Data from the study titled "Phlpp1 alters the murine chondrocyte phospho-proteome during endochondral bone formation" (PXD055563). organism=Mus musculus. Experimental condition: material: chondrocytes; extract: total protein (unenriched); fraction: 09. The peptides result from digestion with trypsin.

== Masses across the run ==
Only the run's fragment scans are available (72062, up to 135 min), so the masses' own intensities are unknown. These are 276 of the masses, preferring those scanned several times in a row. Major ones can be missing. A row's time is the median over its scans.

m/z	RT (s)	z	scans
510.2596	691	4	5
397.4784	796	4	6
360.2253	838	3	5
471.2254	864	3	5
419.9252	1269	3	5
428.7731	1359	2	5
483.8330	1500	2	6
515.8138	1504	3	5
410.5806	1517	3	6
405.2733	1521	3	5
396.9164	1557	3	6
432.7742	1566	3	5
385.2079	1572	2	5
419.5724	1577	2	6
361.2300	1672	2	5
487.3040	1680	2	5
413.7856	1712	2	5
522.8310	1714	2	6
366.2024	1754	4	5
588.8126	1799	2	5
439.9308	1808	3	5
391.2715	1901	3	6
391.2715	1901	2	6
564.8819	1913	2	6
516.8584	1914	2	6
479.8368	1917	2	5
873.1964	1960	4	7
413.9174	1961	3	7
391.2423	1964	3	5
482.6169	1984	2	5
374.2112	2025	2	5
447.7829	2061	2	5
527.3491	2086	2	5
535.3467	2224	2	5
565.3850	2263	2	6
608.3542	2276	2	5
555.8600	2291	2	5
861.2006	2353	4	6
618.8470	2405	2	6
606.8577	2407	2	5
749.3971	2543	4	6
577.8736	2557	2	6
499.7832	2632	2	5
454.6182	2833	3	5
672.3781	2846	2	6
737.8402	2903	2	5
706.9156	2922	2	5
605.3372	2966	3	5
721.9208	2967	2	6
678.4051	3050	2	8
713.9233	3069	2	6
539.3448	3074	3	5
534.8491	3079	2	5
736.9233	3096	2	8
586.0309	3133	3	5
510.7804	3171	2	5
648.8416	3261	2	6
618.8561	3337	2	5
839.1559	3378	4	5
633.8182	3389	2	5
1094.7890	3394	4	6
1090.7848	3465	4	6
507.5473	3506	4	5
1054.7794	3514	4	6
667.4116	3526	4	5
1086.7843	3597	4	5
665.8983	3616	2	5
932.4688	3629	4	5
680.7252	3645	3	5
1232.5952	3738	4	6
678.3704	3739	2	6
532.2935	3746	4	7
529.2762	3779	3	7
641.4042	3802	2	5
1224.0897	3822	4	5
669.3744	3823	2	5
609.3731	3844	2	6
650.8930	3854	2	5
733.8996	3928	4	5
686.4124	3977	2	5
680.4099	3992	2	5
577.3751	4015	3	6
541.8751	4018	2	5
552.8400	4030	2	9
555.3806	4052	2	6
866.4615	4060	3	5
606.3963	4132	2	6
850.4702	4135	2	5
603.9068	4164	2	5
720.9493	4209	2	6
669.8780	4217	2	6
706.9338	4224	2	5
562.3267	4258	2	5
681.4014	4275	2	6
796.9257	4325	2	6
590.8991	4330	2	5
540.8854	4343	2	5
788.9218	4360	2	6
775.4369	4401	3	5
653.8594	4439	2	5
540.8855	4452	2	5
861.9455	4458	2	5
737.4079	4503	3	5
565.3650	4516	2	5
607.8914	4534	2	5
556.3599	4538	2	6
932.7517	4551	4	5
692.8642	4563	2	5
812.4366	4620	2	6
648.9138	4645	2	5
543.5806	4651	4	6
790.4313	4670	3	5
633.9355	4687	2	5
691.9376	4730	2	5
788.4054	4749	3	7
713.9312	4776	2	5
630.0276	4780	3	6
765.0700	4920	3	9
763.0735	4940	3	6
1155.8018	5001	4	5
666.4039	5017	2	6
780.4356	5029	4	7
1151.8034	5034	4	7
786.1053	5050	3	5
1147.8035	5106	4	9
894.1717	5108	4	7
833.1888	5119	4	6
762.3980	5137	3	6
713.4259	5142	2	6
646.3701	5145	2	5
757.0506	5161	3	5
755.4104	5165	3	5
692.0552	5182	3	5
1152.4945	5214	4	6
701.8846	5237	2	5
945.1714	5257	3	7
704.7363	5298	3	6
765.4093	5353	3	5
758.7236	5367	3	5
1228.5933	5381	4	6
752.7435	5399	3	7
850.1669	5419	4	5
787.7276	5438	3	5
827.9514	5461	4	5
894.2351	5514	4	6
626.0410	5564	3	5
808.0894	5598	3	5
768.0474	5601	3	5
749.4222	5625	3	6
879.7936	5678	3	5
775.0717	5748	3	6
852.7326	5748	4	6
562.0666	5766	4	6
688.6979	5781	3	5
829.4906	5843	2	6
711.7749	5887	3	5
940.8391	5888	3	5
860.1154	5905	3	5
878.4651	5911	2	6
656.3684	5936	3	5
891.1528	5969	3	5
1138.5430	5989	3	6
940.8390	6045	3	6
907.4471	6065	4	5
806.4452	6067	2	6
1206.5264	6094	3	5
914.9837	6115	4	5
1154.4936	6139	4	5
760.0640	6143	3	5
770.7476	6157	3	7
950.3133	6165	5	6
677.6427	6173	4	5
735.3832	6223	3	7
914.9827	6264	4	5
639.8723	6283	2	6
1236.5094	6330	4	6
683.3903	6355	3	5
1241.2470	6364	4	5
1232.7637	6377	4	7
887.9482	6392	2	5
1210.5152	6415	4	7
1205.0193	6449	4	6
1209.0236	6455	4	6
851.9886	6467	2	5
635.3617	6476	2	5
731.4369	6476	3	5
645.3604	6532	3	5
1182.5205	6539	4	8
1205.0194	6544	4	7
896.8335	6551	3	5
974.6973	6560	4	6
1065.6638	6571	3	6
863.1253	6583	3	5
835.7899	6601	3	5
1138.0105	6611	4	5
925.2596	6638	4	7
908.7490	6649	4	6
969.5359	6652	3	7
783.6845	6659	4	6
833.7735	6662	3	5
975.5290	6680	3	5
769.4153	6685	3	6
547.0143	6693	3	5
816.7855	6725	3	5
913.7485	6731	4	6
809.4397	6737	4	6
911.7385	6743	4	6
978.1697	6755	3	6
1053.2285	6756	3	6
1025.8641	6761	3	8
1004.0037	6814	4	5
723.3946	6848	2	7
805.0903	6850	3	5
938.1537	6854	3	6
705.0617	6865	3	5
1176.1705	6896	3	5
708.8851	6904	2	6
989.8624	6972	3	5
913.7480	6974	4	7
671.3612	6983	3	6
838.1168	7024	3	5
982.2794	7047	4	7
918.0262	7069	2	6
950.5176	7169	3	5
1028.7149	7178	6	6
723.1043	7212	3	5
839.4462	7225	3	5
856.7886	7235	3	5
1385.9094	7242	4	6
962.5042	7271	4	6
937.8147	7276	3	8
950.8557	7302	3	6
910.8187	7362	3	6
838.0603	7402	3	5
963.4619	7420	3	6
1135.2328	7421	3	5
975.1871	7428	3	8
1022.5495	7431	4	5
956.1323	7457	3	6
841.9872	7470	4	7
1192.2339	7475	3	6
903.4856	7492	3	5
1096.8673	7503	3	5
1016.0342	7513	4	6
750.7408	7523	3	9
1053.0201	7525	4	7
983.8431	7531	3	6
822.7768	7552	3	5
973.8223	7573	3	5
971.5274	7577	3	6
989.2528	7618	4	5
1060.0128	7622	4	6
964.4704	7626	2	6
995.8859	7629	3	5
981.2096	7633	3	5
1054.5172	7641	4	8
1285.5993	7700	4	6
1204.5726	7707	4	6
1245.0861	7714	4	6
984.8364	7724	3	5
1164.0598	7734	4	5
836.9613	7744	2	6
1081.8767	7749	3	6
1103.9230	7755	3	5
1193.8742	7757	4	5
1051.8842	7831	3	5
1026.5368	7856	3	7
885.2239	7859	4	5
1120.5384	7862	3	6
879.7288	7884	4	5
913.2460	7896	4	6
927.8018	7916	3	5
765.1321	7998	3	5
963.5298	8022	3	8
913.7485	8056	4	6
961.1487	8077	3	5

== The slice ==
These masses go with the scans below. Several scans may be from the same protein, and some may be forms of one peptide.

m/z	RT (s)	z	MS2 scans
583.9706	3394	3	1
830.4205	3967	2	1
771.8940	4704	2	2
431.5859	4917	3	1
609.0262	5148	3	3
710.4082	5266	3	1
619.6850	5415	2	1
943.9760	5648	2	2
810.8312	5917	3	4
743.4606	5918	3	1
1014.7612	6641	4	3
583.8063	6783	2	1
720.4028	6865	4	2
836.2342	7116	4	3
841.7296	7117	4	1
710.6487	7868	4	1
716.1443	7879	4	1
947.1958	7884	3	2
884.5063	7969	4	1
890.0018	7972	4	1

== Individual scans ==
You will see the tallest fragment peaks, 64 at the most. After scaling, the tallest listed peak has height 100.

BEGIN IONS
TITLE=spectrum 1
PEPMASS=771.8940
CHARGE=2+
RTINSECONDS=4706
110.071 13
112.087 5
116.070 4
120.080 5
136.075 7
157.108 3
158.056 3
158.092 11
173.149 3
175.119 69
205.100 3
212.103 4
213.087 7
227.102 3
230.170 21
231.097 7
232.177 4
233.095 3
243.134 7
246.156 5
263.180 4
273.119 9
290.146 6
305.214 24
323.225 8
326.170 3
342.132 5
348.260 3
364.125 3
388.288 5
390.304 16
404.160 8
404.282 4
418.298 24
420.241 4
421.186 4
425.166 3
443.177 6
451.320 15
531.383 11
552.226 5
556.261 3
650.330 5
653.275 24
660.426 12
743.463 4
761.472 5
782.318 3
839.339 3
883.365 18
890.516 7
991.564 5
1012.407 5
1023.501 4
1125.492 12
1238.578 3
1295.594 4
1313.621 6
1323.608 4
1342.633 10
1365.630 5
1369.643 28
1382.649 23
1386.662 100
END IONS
First choice: [TMTpro]-IIETETMMDR, probability 0.99
Identified fragments:
y1+ +R: 175.119
y2+ +D: 290.146
y3+ +M: 421.186
y4+ +M: 552.226
y5+ +T: 653.275
y6+ +E: 782.318
y7+ +T: 883.365
y8+ +E: 1012.407
y9+ +I: 1125.492
b1+ +[TMTpro]-I: 418.298
b2+ +I: 531.383
b3+ +E: 660.426
b4+ +T: 761.472
b5+ +E: 890.516
b6+ +T: 991.564
y1-H2O+: 157.108
y1-NH3+: 158.092
y2-NH3+: 273.119
y3-NH3+: 404.160
b4-H2O+: 743.463
a1+: 390.304
imm R-NH3: 112.087
whole tag: 305.214

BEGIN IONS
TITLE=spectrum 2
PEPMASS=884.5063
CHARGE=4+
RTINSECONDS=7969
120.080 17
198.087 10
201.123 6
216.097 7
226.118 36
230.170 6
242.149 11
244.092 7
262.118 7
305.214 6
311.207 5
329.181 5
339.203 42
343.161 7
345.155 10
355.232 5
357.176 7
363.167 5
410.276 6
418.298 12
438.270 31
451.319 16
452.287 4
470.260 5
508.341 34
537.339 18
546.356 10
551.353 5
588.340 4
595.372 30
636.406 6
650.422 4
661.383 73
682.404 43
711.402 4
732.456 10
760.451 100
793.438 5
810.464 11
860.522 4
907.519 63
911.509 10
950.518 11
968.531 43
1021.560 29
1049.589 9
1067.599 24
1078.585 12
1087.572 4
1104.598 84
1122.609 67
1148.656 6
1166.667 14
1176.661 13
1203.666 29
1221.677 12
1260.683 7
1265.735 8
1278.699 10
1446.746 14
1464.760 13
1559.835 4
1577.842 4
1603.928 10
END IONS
First choice: [TMTpro]-LQDVFNTVGADIIQLPQIVVVGTQSSGK[TMTpro], probability 0.99
Identified fragments:
y1+ +K[TMTpro]: 451.319
y2+ +G: 508.341
y3+ +S: 595.372
y4+ +S: 682.404
y5+ +Q: 810.464
y6+ +T: 911.509
y7+ +G: 968.531
y8+ +V: 1067.599
y9+ +V: 1166.667
y10+ +V: 1265.735
y13+ +PQI: 1603.928
b1+ +[TMTpro]-L: 418.298
b2+ +Q: 546.356
b3+ +D: 661.383
b4+ +V: 760.451
b5+ +F: 907.519
b6+ +N: 1021.560
b7+ +T: 1122.609
b8+ +V: 1221.677
b9+ +G: 1278.699
b11+ +AD: 1464.760
b12+ +I: 1577.842
y5-NH3+: 793.438
y7-H2O+: 950.518
y8-H2O+: 1049.589
y9-H2O+: 1148.656
b7-H2O+: 1104.598
b8-H2O+: 1203.666
b9-H2O+: 1260.683
b11-H2O+: 1446.746
b12-H2O+: 1559.835
a4+: 732.456
internal NT-H2O: 198.087
internal TV: 201.123
internal NT: 216.097
internal PQ: 226.118
internal IQ: 242.149
internal QD: 244.092
internal FN: 262.118
internal TVGA: 329.181
internal QLP: 339.203
internal QDV: 343.161
internal FNT-H2O: 345.155
internal IIQ: 355.232
internal GADI: 357.176
internal FNT: 363.167
internal PQIV: 438.270
internal IQLP: 452.287
internal DIIQ: 470.260
internal PQIVV: 537.339
internal PQIVVV: 636.406
imm F: 120.080
whole tag: 305.214

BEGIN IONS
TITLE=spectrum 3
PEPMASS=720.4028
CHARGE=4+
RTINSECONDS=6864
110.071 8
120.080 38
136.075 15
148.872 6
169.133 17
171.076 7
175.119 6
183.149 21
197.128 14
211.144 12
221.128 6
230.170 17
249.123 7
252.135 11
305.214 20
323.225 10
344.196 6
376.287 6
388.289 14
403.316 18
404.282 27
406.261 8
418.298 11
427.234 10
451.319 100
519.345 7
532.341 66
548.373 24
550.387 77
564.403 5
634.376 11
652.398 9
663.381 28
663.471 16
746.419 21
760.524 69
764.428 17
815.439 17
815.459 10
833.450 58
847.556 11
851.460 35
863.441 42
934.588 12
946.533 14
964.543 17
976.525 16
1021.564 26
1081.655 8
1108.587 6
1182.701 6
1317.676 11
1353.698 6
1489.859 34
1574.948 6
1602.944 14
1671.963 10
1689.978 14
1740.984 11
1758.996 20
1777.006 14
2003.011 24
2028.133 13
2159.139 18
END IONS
First choice: [TMTpro]-VQMTSLGSTGSPVFTFSSPIVK[TMTpro], probability 0.99
Identified fragments:
y1+ +K[TMTpro]: 451.319
y2+ +V: 550.387
y3+ +I: 663.471
y4+ +P: 760.524
y5+ +S: 847.556
y6+ +S: 934.588
y7+ +F: 1081.655
y8+ +T: 1182.701
y17+: 2028.133
b1+ +[TMTpro]-V: 404.282
b2+ +Q: 532.341
b3+ +M: 663.381
b4+ +T: 764.428
b5+ +S: 851.460
b6+ +L: 964.543
b7+ +G: 1021.564
b8+ +S: 1108.587
b11+ +TGS: 1353.698
b4-H2O+: 746.419
b5-H2O+: 833.450
b6-H2O+: 946.533
a1+: 376.287
internal PV-CO: 169.133
internal PI-CO: 183.149
internal PV: 197.128
internal PI: 211.144
internal FT-CO: 221.128
internal FT: 249.123
internal PVF: 344.196
imm F: 120.080
whole tag: 305.214

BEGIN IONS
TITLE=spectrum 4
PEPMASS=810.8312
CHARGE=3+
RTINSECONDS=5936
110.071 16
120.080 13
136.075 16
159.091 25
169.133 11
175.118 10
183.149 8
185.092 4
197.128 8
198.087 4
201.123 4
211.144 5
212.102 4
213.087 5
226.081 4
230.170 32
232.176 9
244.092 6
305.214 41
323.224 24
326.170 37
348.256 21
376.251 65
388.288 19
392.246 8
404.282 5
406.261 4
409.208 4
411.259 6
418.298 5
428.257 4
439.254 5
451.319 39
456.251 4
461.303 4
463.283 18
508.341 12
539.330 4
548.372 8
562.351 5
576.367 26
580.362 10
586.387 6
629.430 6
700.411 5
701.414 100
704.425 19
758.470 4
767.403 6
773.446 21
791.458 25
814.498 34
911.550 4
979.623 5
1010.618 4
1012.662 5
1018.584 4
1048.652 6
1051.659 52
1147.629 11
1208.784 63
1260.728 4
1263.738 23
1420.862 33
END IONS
First choice: [TMTpro]-APLDIPVPDPVK[TMTpro]EK[TMTpro], probability 0.99
Identified fragments:
y1+ +K[TMTpro]: 451.319
y2+ +E: 580.362
y3+ +K[TMTpro]: 1012.662
y5+ +PV: 1208.784
y7+ +PD: 1420.862
b1+ +[TMTpro]-A: 376.251
b3+ +PL: 586.387
b4+ +D: 701.414
b5+ +I: 814.498
b6+ +P: 911.550
b7+ +V: 1010.618
y2-H2O+: 562.351
a1+: 348.256
internal PLD: 326.170
internal PVPD: 409.208
internal PLDI: 439.254
internal PVK[TMTpro]: 629.430
internal PVK[TMTpro]E: 758.470
whole tag: 305.214

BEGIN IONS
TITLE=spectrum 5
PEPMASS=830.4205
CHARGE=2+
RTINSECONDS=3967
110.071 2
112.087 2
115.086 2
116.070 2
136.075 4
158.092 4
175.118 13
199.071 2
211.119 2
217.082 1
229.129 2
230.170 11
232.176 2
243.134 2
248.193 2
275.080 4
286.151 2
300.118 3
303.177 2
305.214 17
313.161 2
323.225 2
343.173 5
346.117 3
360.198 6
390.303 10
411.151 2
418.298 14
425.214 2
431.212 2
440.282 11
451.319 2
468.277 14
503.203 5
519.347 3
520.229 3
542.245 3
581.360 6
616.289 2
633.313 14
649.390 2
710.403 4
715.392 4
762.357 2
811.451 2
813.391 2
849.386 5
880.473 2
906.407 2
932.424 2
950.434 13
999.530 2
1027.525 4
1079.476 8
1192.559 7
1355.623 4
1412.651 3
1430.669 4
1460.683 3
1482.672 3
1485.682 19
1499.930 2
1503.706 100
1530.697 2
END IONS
First choice: [TMTpro]-YIETSELC[Carbamidomethyl]GGAR, probability 0.99
Identified fragments:
y1+ +R: 175.118
y3+ +GA: 303.177
y4+ +G: 360.198
y5+ +C[Carbamidomethyl]: 520.229
y6+ +L: 633.313
y7+ +E: 762.357
y8+ +S: 849.386
y9+ +T: 950.434
y10+ +E: 1079.476
y11+ +I: 1192.559
b1+ +[TMTpro]-Y: 468.277
b2+ +I: 581.360
b3+ +E: 710.403
b4+ +T: 811.451
b6+ +SE: 1027.525
y1-NH3+: 158.092
y2-NH3+: 229.129
y3-NH3+: 286.151
y4-NH3+: 343.173
y5-NH3+: 503.203
y6-NH3+: 616.289
y9-H2O+: 932.424
b5-H2O+: 880.473
a1+: 440.282
a6+: 999.530
internal C[Carbamidomethyl]GG: 275.080
internal C[Carbamidomethyl]GGA: 346.117
internal IETS: 431.212
imm R-NH3: 112.087
imm Y: 136.075
whole tag: 305.214

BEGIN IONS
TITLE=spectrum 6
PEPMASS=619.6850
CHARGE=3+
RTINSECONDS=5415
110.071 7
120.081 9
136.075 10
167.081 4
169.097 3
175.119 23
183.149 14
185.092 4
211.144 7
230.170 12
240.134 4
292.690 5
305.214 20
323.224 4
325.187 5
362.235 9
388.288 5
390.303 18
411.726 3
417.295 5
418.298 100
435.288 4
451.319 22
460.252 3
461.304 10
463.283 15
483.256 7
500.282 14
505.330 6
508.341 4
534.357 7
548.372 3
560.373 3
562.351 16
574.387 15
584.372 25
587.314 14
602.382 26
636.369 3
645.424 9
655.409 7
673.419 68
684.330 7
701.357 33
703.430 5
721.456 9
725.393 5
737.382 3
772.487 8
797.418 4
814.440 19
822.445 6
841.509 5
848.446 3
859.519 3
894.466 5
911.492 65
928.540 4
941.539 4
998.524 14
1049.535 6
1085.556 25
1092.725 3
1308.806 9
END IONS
First choice: [TMTpro]-IPSAVSSPLNSPLDR, probability 0.99
Identified fragments:
y1+ +R: 175.119
y4+ +PLD: 500.282
y5+ +S: 587.314
y6+ +N: 701.357
y7+ +L: 814.440
y8+ +P: 911.492
y9+ +S: 998.524
y10+ +S: 1085.556
b1+ +[TMTpro]-I: 418.298
b3+ +PS: 602.382
b4+ +A: 673.419
b5+ +V: 772.487
b6+ +S: 859.519
y4-NH3+: 483.256
y6-NH3+: 684.330
y7-NH3+: 797.418
y8-NH3+: 894.466
b3-H2O+: 584.372
b4-H2O+: 655.409
b6-H2O+: 841.509
b7-H2O+: 928.540
a1+: 390.303
a3+: 574.387
a4+: 645.424
internal PS-H2O: 167.081
internal PL-CO: 183.149
internal PS: 185.092
internal PL: 211.144
internal PLN: 325.187
whole tag: 305.214
Probable co-eluting peptide: [TMTpro]-GVLFYGPPGC[Carbamidomethyl]GK[TMTpro], charge 3, m/z 620.68; its peaks: y1+ 451.319, b2+ 461.304, y2+ 508.341, b4+ 721.456, y4+ 725.393, y5+ 822.445, b6+ 941.539

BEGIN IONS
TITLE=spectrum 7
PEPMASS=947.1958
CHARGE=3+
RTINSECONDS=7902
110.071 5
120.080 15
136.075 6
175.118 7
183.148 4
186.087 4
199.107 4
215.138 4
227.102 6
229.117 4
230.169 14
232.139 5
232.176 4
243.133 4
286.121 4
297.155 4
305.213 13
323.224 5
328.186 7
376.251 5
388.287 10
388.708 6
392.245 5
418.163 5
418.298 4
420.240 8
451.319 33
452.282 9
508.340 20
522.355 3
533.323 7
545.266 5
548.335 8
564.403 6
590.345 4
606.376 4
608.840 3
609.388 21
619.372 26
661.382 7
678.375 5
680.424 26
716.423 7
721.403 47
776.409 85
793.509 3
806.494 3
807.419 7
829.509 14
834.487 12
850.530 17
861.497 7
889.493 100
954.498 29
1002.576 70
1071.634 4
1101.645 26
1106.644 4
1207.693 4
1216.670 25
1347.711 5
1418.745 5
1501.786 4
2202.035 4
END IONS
First choice: [TMTpro]-DLGADIIVDMATLTGAQGIATGK[TMTpro], probability 0.99
Identified fragments:
y1+ +K[TMTpro]: 451.319
y2+ +G: 508.340
y3+ +T: 609.388
y4+ +A: 680.424
y5+ +I: 793.509
y6+ +G: 850.530
y9+ +GAQ: 1106.644
y10+ +T: 1207.693
b1+ +[TMTpro]-D: 420.240
b2+ +L: 533.323
b3+ +G: 590.345
b4+ +A: 661.382
b5+ +D: 776.409
b6+ +I: 889.493
b7+ +I: 1002.576
b8+ +V: 1101.645
b9+ +D: 1216.670
b10+ +M: 1347.711
b11+ +A: 1418.745
b12-H2O+: 1501.786
a1+: 392.245
a6+: 861.497
internal QG: 186.087
internal TL: 215.138
internal DI: 229.117
internal IVD: 328.186
whole tag: 305.213

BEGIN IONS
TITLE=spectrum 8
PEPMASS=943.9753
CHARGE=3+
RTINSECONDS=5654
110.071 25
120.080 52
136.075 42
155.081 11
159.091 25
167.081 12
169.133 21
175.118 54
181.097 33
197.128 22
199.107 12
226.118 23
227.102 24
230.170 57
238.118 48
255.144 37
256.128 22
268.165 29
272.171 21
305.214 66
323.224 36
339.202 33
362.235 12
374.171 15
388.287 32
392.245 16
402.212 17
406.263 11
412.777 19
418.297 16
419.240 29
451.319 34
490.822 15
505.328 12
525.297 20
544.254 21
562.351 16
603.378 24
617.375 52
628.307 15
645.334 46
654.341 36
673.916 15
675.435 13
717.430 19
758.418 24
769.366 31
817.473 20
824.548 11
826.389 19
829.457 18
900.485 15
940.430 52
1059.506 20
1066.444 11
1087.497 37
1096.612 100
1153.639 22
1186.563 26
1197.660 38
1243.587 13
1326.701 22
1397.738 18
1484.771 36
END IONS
First choice: no peptide assigned

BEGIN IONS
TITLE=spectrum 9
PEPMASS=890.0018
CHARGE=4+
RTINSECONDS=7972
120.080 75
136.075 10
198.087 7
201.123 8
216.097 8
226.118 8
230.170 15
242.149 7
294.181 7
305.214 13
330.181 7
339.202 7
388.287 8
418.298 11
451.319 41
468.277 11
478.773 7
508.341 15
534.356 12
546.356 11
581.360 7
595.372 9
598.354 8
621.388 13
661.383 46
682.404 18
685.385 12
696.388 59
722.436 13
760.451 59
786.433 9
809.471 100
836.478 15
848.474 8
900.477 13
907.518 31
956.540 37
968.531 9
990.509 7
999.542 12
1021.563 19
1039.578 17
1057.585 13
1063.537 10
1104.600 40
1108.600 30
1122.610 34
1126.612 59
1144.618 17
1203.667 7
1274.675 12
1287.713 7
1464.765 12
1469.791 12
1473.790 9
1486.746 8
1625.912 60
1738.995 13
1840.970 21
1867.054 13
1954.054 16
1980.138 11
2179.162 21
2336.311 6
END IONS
First choice: unidentified

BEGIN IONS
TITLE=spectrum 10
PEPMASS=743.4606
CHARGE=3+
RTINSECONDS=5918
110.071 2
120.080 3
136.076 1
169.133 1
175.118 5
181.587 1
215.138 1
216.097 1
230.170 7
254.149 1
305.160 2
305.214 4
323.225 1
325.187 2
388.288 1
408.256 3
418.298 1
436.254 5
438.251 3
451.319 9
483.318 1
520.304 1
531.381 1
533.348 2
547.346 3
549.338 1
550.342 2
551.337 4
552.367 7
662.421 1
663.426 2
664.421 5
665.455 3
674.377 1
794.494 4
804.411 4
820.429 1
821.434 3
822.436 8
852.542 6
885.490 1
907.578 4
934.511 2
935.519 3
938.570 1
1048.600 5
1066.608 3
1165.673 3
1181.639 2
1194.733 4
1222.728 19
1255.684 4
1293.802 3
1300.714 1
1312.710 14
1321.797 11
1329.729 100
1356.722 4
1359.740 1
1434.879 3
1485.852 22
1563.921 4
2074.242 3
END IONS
First choice: [TMTpro]-K[TMTpro]DLQEVIELTK[TMTpro], probability 0.99
Identified fragments:
y1+ +K[TMTpro]: 451.319
y2+ +T: 552.367
y3+ +L: 665.455
y4+ +E: 794.494
y5+ +I: 907.578
b2+ +[TMTpro]-K[TMTpro]D: 852.542
b3++ +L: 483.318
b4++ +Q: 547.346
b5+ +E: 1222.728
b6+ +V: 1321.797
b7+ +I: 1434.879
b8+ +E: 1563.921
a5+: 1194.733
a6+: 1293.802
whole tag: 305.214

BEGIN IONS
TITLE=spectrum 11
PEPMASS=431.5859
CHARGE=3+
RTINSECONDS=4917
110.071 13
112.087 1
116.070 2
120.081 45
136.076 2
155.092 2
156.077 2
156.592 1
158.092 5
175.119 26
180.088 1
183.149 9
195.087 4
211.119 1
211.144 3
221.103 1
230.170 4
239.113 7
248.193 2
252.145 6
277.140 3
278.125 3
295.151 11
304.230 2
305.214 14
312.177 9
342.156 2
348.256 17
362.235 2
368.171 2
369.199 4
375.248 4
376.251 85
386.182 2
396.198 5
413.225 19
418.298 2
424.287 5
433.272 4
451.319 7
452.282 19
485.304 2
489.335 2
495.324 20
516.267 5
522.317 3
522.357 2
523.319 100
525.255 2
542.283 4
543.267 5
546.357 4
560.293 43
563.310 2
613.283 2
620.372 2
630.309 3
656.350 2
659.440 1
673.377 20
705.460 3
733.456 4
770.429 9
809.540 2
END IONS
First choice: [TMTpro]-AFPLFTHR, probability 0.99
Identified fragments:
y1+ +R: 175.119
y2+ +H: 312.177
y2++: 156.592
y3+ +T: 413.225
y4+ +F: 560.293
y5+ +L: 673.377
y6+ +P: 770.429
b1+ +[TMTpro]-A: 376.251
b2+ +F: 523.319
b3+ +P: 620.372
b4+ +L: 733.456
y1-NH3+: 158.092
y2-NH3+: 295.151
y3-NH3+: 396.198
y4-H2O+: 542.283
y4-NH3+: 543.267
y5-NH3+: 656.350
a1+: 348.256
a2+: 495.324
a4+: 705.460
internal PL-CO: 183.149
internal TH-CO: 211.119
internal PL: 211.144
internal TH-H2O: 221.103
internal TH: 239.113
internal FTH-H2O: 368.171
internal FTH: 386.182
imm H: 110.071
imm R-NH3: 112.087
imm F: 120.081
whole tag: 305.214

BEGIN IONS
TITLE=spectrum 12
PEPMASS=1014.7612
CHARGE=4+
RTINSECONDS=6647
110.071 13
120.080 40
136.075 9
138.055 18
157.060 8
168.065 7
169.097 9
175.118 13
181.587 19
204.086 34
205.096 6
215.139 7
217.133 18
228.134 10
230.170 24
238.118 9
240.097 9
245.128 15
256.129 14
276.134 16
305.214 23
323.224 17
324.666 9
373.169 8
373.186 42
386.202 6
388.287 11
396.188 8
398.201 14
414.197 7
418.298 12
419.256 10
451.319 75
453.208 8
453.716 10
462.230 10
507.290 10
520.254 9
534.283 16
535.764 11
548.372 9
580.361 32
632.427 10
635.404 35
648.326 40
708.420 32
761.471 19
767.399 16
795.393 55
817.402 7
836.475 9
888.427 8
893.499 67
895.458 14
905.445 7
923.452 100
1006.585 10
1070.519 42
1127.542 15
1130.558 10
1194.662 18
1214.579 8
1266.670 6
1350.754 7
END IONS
First choice: [TMTpro]-NDNFQFGSSSGLTNPASSAPFQFGVSTLGQQEK[TMTpro], probability 0.99
Identified fragments:
y1+ +K[TMTpro]: 451.319
y2+ +E: 580.361
y3+ +Q: 708.420
y4+ +Q: 836.475
y5+ +G: 893.499
y6+ +L: 1006.585
y8+ +ST: 1194.662
y10+ +GV: 1350.754
b1+ +[TMTpro]-N: 419.256
b2+ +D: 534.283
b3+ +N: 648.326
b4+ +F: 795.393
b5+ +Q: 923.452
b6+ +F: 1070.519
b7+ +G: 1127.542
b8+ +S: 1214.579
b5-H2O+: 905.445
a4+: 767.399
a5+: 895.458
internal PA: 169.097
internal FG: 205.096
internal LT: 215.139
internal PF-CO: 217.133
internal PAS-H2O: 238.118
internal PF: 245.128
internal PAS: 256.129
internal FQ: 276.134
internal PFQ: 373.186
internal GLTN: 386.202
internal PASSA: 414.197
internal PFQF: 520.254
imm F: 120.080
whole tag: 305.214

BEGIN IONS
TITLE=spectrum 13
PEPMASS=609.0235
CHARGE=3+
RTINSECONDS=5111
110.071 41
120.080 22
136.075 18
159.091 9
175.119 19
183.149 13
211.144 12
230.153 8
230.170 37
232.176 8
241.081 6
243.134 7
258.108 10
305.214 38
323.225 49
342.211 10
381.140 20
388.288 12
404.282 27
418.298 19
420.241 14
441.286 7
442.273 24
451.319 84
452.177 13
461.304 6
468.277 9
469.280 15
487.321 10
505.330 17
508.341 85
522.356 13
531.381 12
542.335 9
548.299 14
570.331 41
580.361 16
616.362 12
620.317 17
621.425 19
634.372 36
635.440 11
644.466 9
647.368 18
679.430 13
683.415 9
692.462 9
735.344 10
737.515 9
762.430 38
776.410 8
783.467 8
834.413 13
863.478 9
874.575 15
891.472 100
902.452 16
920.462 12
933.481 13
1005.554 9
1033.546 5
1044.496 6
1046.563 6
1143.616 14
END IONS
First choice: [TMTpro]-VTEQEIEAIGK[TMTpro], probability 0.99
Identified fragments:
y1+ +K[TMTpro]: 451.319
y2+ +G: 508.341
y3+ +I: 621.425
y4+ +A: 692.462
b1+ +[TMTpro]-V: 404.282
b2+ +T: 505.330
b3+ +E: 634.372
b4+ +Q: 762.430
b5+ +E: 891.472
b2-H2O+: 487.321
b3-H2O+: 616.362
a5+: 863.478
whole tag: 305.214

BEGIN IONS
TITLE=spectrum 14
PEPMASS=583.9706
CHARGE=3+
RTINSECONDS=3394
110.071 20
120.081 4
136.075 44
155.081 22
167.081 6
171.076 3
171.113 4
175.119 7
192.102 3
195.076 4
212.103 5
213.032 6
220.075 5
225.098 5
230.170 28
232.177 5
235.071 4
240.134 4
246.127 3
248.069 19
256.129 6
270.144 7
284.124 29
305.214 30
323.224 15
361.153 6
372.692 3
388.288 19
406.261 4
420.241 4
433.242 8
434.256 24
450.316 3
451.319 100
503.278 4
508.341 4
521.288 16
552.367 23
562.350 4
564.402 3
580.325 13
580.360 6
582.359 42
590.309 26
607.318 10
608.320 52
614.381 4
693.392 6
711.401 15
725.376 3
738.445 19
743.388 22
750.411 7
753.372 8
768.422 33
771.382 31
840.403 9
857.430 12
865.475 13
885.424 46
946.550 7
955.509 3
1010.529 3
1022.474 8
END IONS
First choice: [TMTpro]-ESSYNPGEMK[TMTpro], probability 0.99
Identified fragments:
y1+ +K[TMTpro]: 451.319
y2+ +M: 582.359
y3+ +E: 711.401
y4+ +G: 768.422
y5+ +P: 865.475
y5++: 433.242
b1+ +[TMTpro]-E: 434.256
b2+ +S: 521.288
b3+ +S: 608.320
b4+ +Y: 771.382
b5+ +N: 885.424
y3-H2O+: 693.392
y4-H2O+: 750.411
b2-H2O+: 503.278
b3-H2O+: 590.309
b4-H2O+: 753.372
b7-NH3+: 1022.474
a1+: 406.261
a3+: 580.325
a4+: 743.388
a5+: 857.430
internal PG: 155.081
internal NP: 212.103
internal PGE: 284.124
imm Y: 136.075
whole tag: 305.214

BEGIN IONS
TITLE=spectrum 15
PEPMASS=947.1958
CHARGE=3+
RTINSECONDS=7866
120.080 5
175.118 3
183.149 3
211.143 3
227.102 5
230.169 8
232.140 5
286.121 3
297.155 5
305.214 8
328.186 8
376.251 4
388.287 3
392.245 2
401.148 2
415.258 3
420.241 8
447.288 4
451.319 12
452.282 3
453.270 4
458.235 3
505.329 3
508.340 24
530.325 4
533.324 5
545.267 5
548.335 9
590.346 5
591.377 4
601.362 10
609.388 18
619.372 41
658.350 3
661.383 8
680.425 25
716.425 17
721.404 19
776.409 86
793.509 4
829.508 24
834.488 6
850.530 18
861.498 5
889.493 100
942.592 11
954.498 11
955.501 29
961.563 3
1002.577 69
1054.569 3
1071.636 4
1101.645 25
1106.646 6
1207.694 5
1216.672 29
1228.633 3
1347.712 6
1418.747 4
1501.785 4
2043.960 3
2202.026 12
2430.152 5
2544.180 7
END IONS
Same precursor as scan 7. Recurring here: scan 7's y1+, y2+, y3+, y4+, y5+, y6+, y9+ and y10+.
First choice: [TMTpro]-DLGADIIVDMATLTGAQGIATGK[TMTpro], probability 0.99
Identified fragments:
y1+ +K[TMTpro]: 451.319
y2+ +G: 508.340
y3+ +T: 609.388
y4+ +A: 680.425
y5+ +I: 793.509
y6+ +G: 850.530
y9+ +GAQ: 1106.646
y10+ +T: 1207.694
b1+ +[TMTpro]-D: 420.241
b2+ +L: 533.324
b3+ +G: 590.346
b4+ +A: 661.383
b5+ +D: 776.409
b6+ +I: 889.493
b7+ +I: 1002.577
b8+ +V: 1101.645
b9+ +D: 1216.672
b10+ +M: 1347.712
b11+ +A: 1418.747
y3-H2O+: 591.377
y7-NH3+: 961.563
b12-H2O+: 1501.785
a1+: 392.245
a2+: 505.329
a6+: 861.498
internal IVD: 328.186
whole tag: 305.214

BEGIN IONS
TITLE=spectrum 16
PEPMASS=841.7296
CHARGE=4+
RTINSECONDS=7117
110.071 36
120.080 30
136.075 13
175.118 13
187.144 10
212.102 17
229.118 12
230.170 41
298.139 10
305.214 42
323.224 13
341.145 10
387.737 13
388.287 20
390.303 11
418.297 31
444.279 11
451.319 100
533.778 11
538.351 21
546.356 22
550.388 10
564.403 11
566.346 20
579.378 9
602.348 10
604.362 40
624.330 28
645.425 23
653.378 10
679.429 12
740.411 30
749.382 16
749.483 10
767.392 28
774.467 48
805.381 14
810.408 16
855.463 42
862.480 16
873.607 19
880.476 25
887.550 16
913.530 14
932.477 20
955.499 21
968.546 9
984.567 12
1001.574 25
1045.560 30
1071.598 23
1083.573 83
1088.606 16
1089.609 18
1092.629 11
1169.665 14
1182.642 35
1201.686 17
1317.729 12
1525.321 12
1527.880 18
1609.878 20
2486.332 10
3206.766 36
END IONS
First choice: [TMTpro]-ISELDAFLK[TMTpro]EPALNEANLSNLK[TMTpro] + a sodium ion in place of a proton (+21.982 Da) (site open), probability 0.40
Identified fragments:
y1+ +K[TMTpro]: 451.319
y2+ +L: 564.403
y12+: 1609.878
b1+ +[TMTpro]-I: 418.297
b5+: 862.480
b17+: 2486.332
a1+: 390.303
imm F: 120.080
whole tag: 305.214

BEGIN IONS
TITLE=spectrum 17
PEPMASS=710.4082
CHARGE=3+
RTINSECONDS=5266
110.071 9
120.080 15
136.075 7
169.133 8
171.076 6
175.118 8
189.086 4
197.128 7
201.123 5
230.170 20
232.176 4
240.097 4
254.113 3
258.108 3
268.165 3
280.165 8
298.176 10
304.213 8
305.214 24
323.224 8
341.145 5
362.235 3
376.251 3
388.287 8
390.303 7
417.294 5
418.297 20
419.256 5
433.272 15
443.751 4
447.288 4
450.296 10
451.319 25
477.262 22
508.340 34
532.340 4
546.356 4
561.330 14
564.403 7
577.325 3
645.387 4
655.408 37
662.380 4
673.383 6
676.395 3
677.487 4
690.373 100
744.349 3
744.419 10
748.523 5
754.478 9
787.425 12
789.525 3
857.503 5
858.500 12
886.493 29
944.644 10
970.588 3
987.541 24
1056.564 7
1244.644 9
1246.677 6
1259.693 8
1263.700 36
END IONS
First choice: [TMTpro]-QQEPVTSTSLVFGK[TMTpro], probability 0.99
Identified fragments:
y1+ +K[TMTpro]: 451.319
y2+ +G: 508.340
y3+ +F: 655.408
y4+ +V: 754.478
b1+ +[TMTpro]-Q: 433.272
b2+ +Q: 561.330
b3+ +E: 690.373
b4+ +P: 787.425
b5+ +V: 886.493
b6+ +T: 987.541
b7-H2O+: 1056.564
b9-H2O+: 1244.644
a3+: 662.380
a5+: 858.500
internal PV-CO: 169.133
internal TS-H2O: 171.076
internal TS: 189.086
internal PV: 197.128
internal VT: 201.123
internal QE-H2O: 240.097
internal QE: 258.108
internal PVT-H2O: 280.165
internal PVT: 298.176
imm F: 120.080
whole tag: 305.214

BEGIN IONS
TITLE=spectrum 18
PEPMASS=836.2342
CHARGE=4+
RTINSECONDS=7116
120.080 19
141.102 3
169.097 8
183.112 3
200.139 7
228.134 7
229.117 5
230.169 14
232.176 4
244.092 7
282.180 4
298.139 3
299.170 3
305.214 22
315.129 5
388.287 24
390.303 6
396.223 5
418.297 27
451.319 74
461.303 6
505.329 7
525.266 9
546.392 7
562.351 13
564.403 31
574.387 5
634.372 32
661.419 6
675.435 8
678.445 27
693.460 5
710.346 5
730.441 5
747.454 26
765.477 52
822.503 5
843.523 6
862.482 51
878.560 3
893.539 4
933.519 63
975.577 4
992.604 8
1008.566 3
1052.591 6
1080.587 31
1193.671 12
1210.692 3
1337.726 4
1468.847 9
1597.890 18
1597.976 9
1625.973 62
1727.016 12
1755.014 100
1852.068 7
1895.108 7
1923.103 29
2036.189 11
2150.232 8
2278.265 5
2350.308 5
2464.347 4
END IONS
First choice: [TMTpro]-ISELDAFLK[TMTpro]EPALNEANLSNLK[TMTpro], probability 0.99
Identified fragments:
y1+ +K[TMTpro]: 451.319
y2+ +L: 564.403
y3+ +N: 678.445
y4+ +S: 765.477
y5+ +L: 878.560
y6+ +N: 992.604
b1+ +[TMTpro]-I: 418.297
b2+ +S: 505.329
b3+ +E: 634.372
b4+ +L: 747.454
b5+ +D: 862.482
b6+ +A: 933.519
b7+ +F: 1080.587
b8+ +L: 1193.671
b9+ +K[TMTpro]: 1625.973
b10+ +E: 1755.014
b11+ +P: 1852.068
b12+ +A: 1923.103
b13+ +L: 2036.189
b14+ +N: 2150.232
b16+ +EA: 2350.308
b17+ +N: 2464.347
y2-H2O+: 546.392
y3-NH3+: 661.419
y6-NH3+: 975.577
a1+: 390.303
a7+: 1052.591
a9+: 1597.976
a10+: 1727.016
a12+: 1895.108
internal PA-CO: 141.102
internal PA: 169.097
internal LN-CO: 200.139
internal LN: 228.134
internal LD: 229.117
internal NE: 244.092
internal PAL: 282.180
internal EPA: 298.139
internal ALN: 299.170
internal NEA: 315.129
internal PALN: 396.223
internal PALNE: 525.266
internal K[TMTpro]E: 562.351
internal LK[TMTpro]E: 675.435
internal FLK[TMTpro]: 693.460
internal K[TMTpro]EPA: 730.441
internal FLK[TMTpro]E: 822.503
imm F: 120.080
whole tag: 305.214

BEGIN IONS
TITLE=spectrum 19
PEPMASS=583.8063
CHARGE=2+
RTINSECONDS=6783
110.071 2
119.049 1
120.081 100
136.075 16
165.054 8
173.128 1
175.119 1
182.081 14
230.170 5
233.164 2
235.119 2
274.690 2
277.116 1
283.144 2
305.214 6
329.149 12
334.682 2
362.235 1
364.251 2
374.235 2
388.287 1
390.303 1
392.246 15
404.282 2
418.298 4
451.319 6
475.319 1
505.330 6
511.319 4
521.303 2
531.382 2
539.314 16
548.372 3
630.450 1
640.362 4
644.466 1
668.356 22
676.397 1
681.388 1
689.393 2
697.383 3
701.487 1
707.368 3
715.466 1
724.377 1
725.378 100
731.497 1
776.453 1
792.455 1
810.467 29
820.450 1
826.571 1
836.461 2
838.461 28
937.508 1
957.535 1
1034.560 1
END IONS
First choice: no reliable match

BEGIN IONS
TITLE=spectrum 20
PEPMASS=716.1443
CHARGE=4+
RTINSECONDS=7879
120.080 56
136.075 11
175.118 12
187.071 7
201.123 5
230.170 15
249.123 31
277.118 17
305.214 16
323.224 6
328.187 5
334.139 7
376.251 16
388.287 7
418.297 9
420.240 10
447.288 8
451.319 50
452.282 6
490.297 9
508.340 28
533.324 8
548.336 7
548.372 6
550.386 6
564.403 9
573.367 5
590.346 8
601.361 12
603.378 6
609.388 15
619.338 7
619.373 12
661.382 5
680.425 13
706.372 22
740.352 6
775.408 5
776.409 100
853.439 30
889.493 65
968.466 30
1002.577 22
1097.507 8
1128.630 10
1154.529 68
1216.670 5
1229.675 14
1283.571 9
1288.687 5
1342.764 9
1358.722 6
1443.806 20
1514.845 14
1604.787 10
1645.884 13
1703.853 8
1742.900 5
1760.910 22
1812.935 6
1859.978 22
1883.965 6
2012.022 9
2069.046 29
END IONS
First choice: no confident match

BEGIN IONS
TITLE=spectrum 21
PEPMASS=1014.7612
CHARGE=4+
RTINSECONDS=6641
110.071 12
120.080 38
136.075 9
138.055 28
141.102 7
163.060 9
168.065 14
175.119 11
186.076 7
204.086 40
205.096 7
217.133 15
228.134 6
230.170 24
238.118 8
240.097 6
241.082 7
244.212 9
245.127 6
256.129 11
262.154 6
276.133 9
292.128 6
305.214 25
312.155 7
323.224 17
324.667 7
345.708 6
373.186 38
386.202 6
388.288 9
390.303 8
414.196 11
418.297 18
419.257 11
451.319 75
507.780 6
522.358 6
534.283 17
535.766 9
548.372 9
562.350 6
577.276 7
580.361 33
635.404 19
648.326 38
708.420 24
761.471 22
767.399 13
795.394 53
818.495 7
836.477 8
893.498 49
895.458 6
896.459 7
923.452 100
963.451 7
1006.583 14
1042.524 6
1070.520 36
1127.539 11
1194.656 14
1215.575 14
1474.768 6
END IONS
Same precursor as scan 12 and at about the same time. Shared peaks include that scan's b7+, y1+, y2+, y3+, y4+, y5+, y6+ and y8+.
First choice: [TMTpro]-NDNFQFGSSSGLTNPASSAPFQFGVSTLGQQEK[TMTpro], probability 0.90
Identified fragments:
y1+ +K[TMTpro]: 451.319
y2+ +E: 580.361
y3+ +Q: 708.420
y4+ +Q: 836.477
y5+ +G: 893.498
y6+ +L: 1006.583
y8+ +ST: 1194.656
b1+ +[TMTpro]-N: 419.257
b2+ +D: 534.283
b3+ +N: 648.326
b4+ +F: 795.394
b5+ +Q: 923.452
b6+ +F: 1070.520
b7+ +G: 1127.539
y2-H2O+: 562.350
y3-H2O++: 345.708
a4+: 767.399
a5+: 895.458
a6+: 1042.524
internal FG: 205.096
internal PF-CO: 217.133
internal PAS-H2O: 238.118
internal PF: 245.127
internal PAS: 256.129
internal FQ: 276.133
internal FGS: 292.128
internal PFQ: 373.186
internal GLTN: 386.202
internal PASSA: 414.196
internal PFQFG: 577.276
imm F: 120.080
whole tag: 305.214
a5+ M+1: 896.459

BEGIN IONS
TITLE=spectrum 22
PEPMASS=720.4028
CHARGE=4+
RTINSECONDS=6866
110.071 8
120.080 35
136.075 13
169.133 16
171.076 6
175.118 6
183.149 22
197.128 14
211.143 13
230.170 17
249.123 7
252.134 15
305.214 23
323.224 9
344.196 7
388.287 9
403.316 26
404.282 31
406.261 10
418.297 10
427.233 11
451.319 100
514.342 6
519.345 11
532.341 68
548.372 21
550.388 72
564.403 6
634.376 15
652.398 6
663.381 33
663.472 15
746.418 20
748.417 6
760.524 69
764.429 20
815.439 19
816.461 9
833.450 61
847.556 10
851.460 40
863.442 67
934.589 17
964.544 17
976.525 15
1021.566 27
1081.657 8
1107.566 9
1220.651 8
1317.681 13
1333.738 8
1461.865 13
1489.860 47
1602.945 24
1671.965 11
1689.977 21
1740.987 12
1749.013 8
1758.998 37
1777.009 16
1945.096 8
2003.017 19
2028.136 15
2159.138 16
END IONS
The same precursor as scan 3 and at about the same time. The peaks in common include scan 3's y1+, y2+, y3+, y4+, y5+, y6+, y7+ and y17+.
First choice: [TMTpro]-VQMTSLGSTGSPVFTFSSPIVK[TMTpro], probability 0.99
Identified fragments:
y1+ +K[TMTpro]: 451.319
y2+ +V: 550.388
y3+ +I: 663.472
y4+ +P: 760.524
y5+ +S: 847.556
y6+ +S: 934.589
y7+ +F: 1081.657
y17+: 2028.136
b1+ +[TMTpro]-V: 404.282
b2+ +Q: 532.341
b3+ +M: 663.381
b4+ +T: 764.429
b5+ +S: 851.460
b6+ +L: 964.544
b7+ +G: 1021.566
b4-H2O+: 746.418
b5-H2O+: 833.450
internal PV-CO: 169.133
internal PI-CO: 183.149
internal PV: 197.128
internal PI: 211.143
internal FT: 249.123
internal PVF: 344.196
imm F: 120.080
whole tag: 305.214

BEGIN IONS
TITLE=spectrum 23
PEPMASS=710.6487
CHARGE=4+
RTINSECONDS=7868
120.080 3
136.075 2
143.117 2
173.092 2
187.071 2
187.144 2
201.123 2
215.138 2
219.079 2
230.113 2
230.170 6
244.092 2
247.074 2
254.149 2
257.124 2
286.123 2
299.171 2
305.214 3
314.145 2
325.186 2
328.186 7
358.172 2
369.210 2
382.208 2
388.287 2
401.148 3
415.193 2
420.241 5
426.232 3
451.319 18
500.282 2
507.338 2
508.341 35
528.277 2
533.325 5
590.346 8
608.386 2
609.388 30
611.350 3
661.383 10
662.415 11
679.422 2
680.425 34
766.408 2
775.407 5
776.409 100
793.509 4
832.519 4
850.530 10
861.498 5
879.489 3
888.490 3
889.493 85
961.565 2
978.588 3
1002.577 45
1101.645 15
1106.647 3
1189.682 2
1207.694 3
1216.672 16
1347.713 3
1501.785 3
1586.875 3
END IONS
Same neutral mass as scan 7, at another charge. Recurring here: scan 7's y1+, y2+, y3+, y4+, y5+, y6+, y9+ and y10+.
First choice: [TMTpro]-DLGADIIVDMATLTGAQGIATGK[TMTpro], probability 0.99
Identified fragments:
y1+ +K[TMTpro]: 451.319
y2+ +G: 508.341
y3+ +T: 609.388
y4+ +A: 680.425
y5+ +I: 793.509
y6+ +G: 850.530
y7+ +Q: 978.588
y9+ +GA: 1106.647
y10+ +T: 1207.694
b1+ +[TMTpro]-D: 420.241
b2+ +L: 533.325
b3+ +G: 590.346
b4+ +A: 661.383
b5+ +D: 776.409
b6+ +I: 889.493
b7+ +I: 1002.577
b8+ +V: 1101.645
b9+ +D: 1216.672
b10+ +M: 1347.713
y4-H2O+: 662.415
y6-H2O+: 832.519
y7-NH3+: 961.565
y10-H2O+: 1189.682
b12-H2O+: 1501.785
a6+: 861.498
internal AT: 173.092
internal AD: 187.071
internal TL-CO: 187.144
internal TL: 215.138
internal DM-CO: 219.079
internal TGA: 230.113
internal GAD: 244.092
internal DM: 247.074
internal GAQ: 257.124
internal QGI: 299.171
internal GAQG: 314.145
internal IVD: 328.186
internal TGAQ: 358.172
whole tag: 305.214

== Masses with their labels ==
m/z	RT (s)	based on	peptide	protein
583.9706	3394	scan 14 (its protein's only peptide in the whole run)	[TMTpro]-ESSYNPGEMK[TMTpro]	Plau (rests on one peptide)
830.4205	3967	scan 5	[TMTpro]-YIETSELC[Carbamidomethyl]GGAR	Dnm1l
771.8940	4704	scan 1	[TMTpro]-IIETETMMDR	Armc8
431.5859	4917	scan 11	[TMTpro]-AFPLFTHR	Npepl1
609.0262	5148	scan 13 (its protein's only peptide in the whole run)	[TMTpro]-VTEQEIEAIGK[TMTpro]	Dohh (rests on one peptide)
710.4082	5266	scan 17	[TMTpro]-QQEPVTSTSLVFGK[TMTpro]	Nup153
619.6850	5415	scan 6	[TMTpro]-IPSAVSSPLNSPLDR	Nup153
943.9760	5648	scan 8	unassigned	-
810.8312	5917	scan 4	[TMTpro]-APLDIPVPDPVK[TMTpro]EK[TMTpro]	Psme1
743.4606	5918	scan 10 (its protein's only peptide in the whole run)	[TMTpro]-K[TMTpro]DLQEVIELTK[TMTpro]	Smndc1 (rests on one peptide)
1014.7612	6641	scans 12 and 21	[TMTpro]-NDNFQFGSSSGLTNPASSAPFQFGVSTLGQQEK[TMTpro]	Nup153
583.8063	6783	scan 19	unassigned	-
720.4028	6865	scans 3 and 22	[TMTpro]-VQMTSLGSTGSPVFTFSSPIVK[TMTpro]	Nup153
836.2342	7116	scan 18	[TMTpro]-ISELDAFLK[TMTpro]EPALNEANLSNLK[TMTpro]	Psme1
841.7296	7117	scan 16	[TMTpro]-ISELDAFLK[TMTpro]EPALNEANLSNLK[TMTpro] + a sodium ion in place of a proton (+21.982 Da) (site open) (only a guess)	Psme1, if the peptide is right
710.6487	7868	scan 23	[TMTpro]-DLGADIIVDMATLTGAQGIATGK[TMTpro]	Npepl1
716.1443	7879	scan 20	unassigned	-
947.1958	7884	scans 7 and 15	[TMTpro]-DLGADIIVDMATLTGAQGIATGK[TMTpro]	Npepl1
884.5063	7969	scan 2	[TMTpro]-LQDVFNTVGADIIQLPQIVVVGTQSSGK[TMTpro]	Dnm1l
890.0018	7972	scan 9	unassigned	-

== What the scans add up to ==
- Scans 2 and 5: 2 peptides of Dynamin-1-like protein (Dnm1l, Q8K1M6). These scans cover residues 11-38 and 354-365 of its 736 residues.
- Scans 3, 6, 12, 17, 21 and 22: 4 peptides of Nuclear pore complex protein Nup153 (Nup153, E9Q3G8). These scans cover residues 329-343, 510-531, 967-999 and 1096-1109 of its 1462 residues.
- Scans 4 and 18: 2 peptides of Proteasome activator complex subunit 1 (Psme1, P97371). These scans cover residues 37-72 of its 249 residues. Scan 16 may belong here too.
- Scans 7, 11, 15 and 23: 2 peptides of Probable aminopeptidase NPEPL1 (Npepl1, Q6NSR8). These scans cover residues 130-137 and 359-381 of its 524 residues.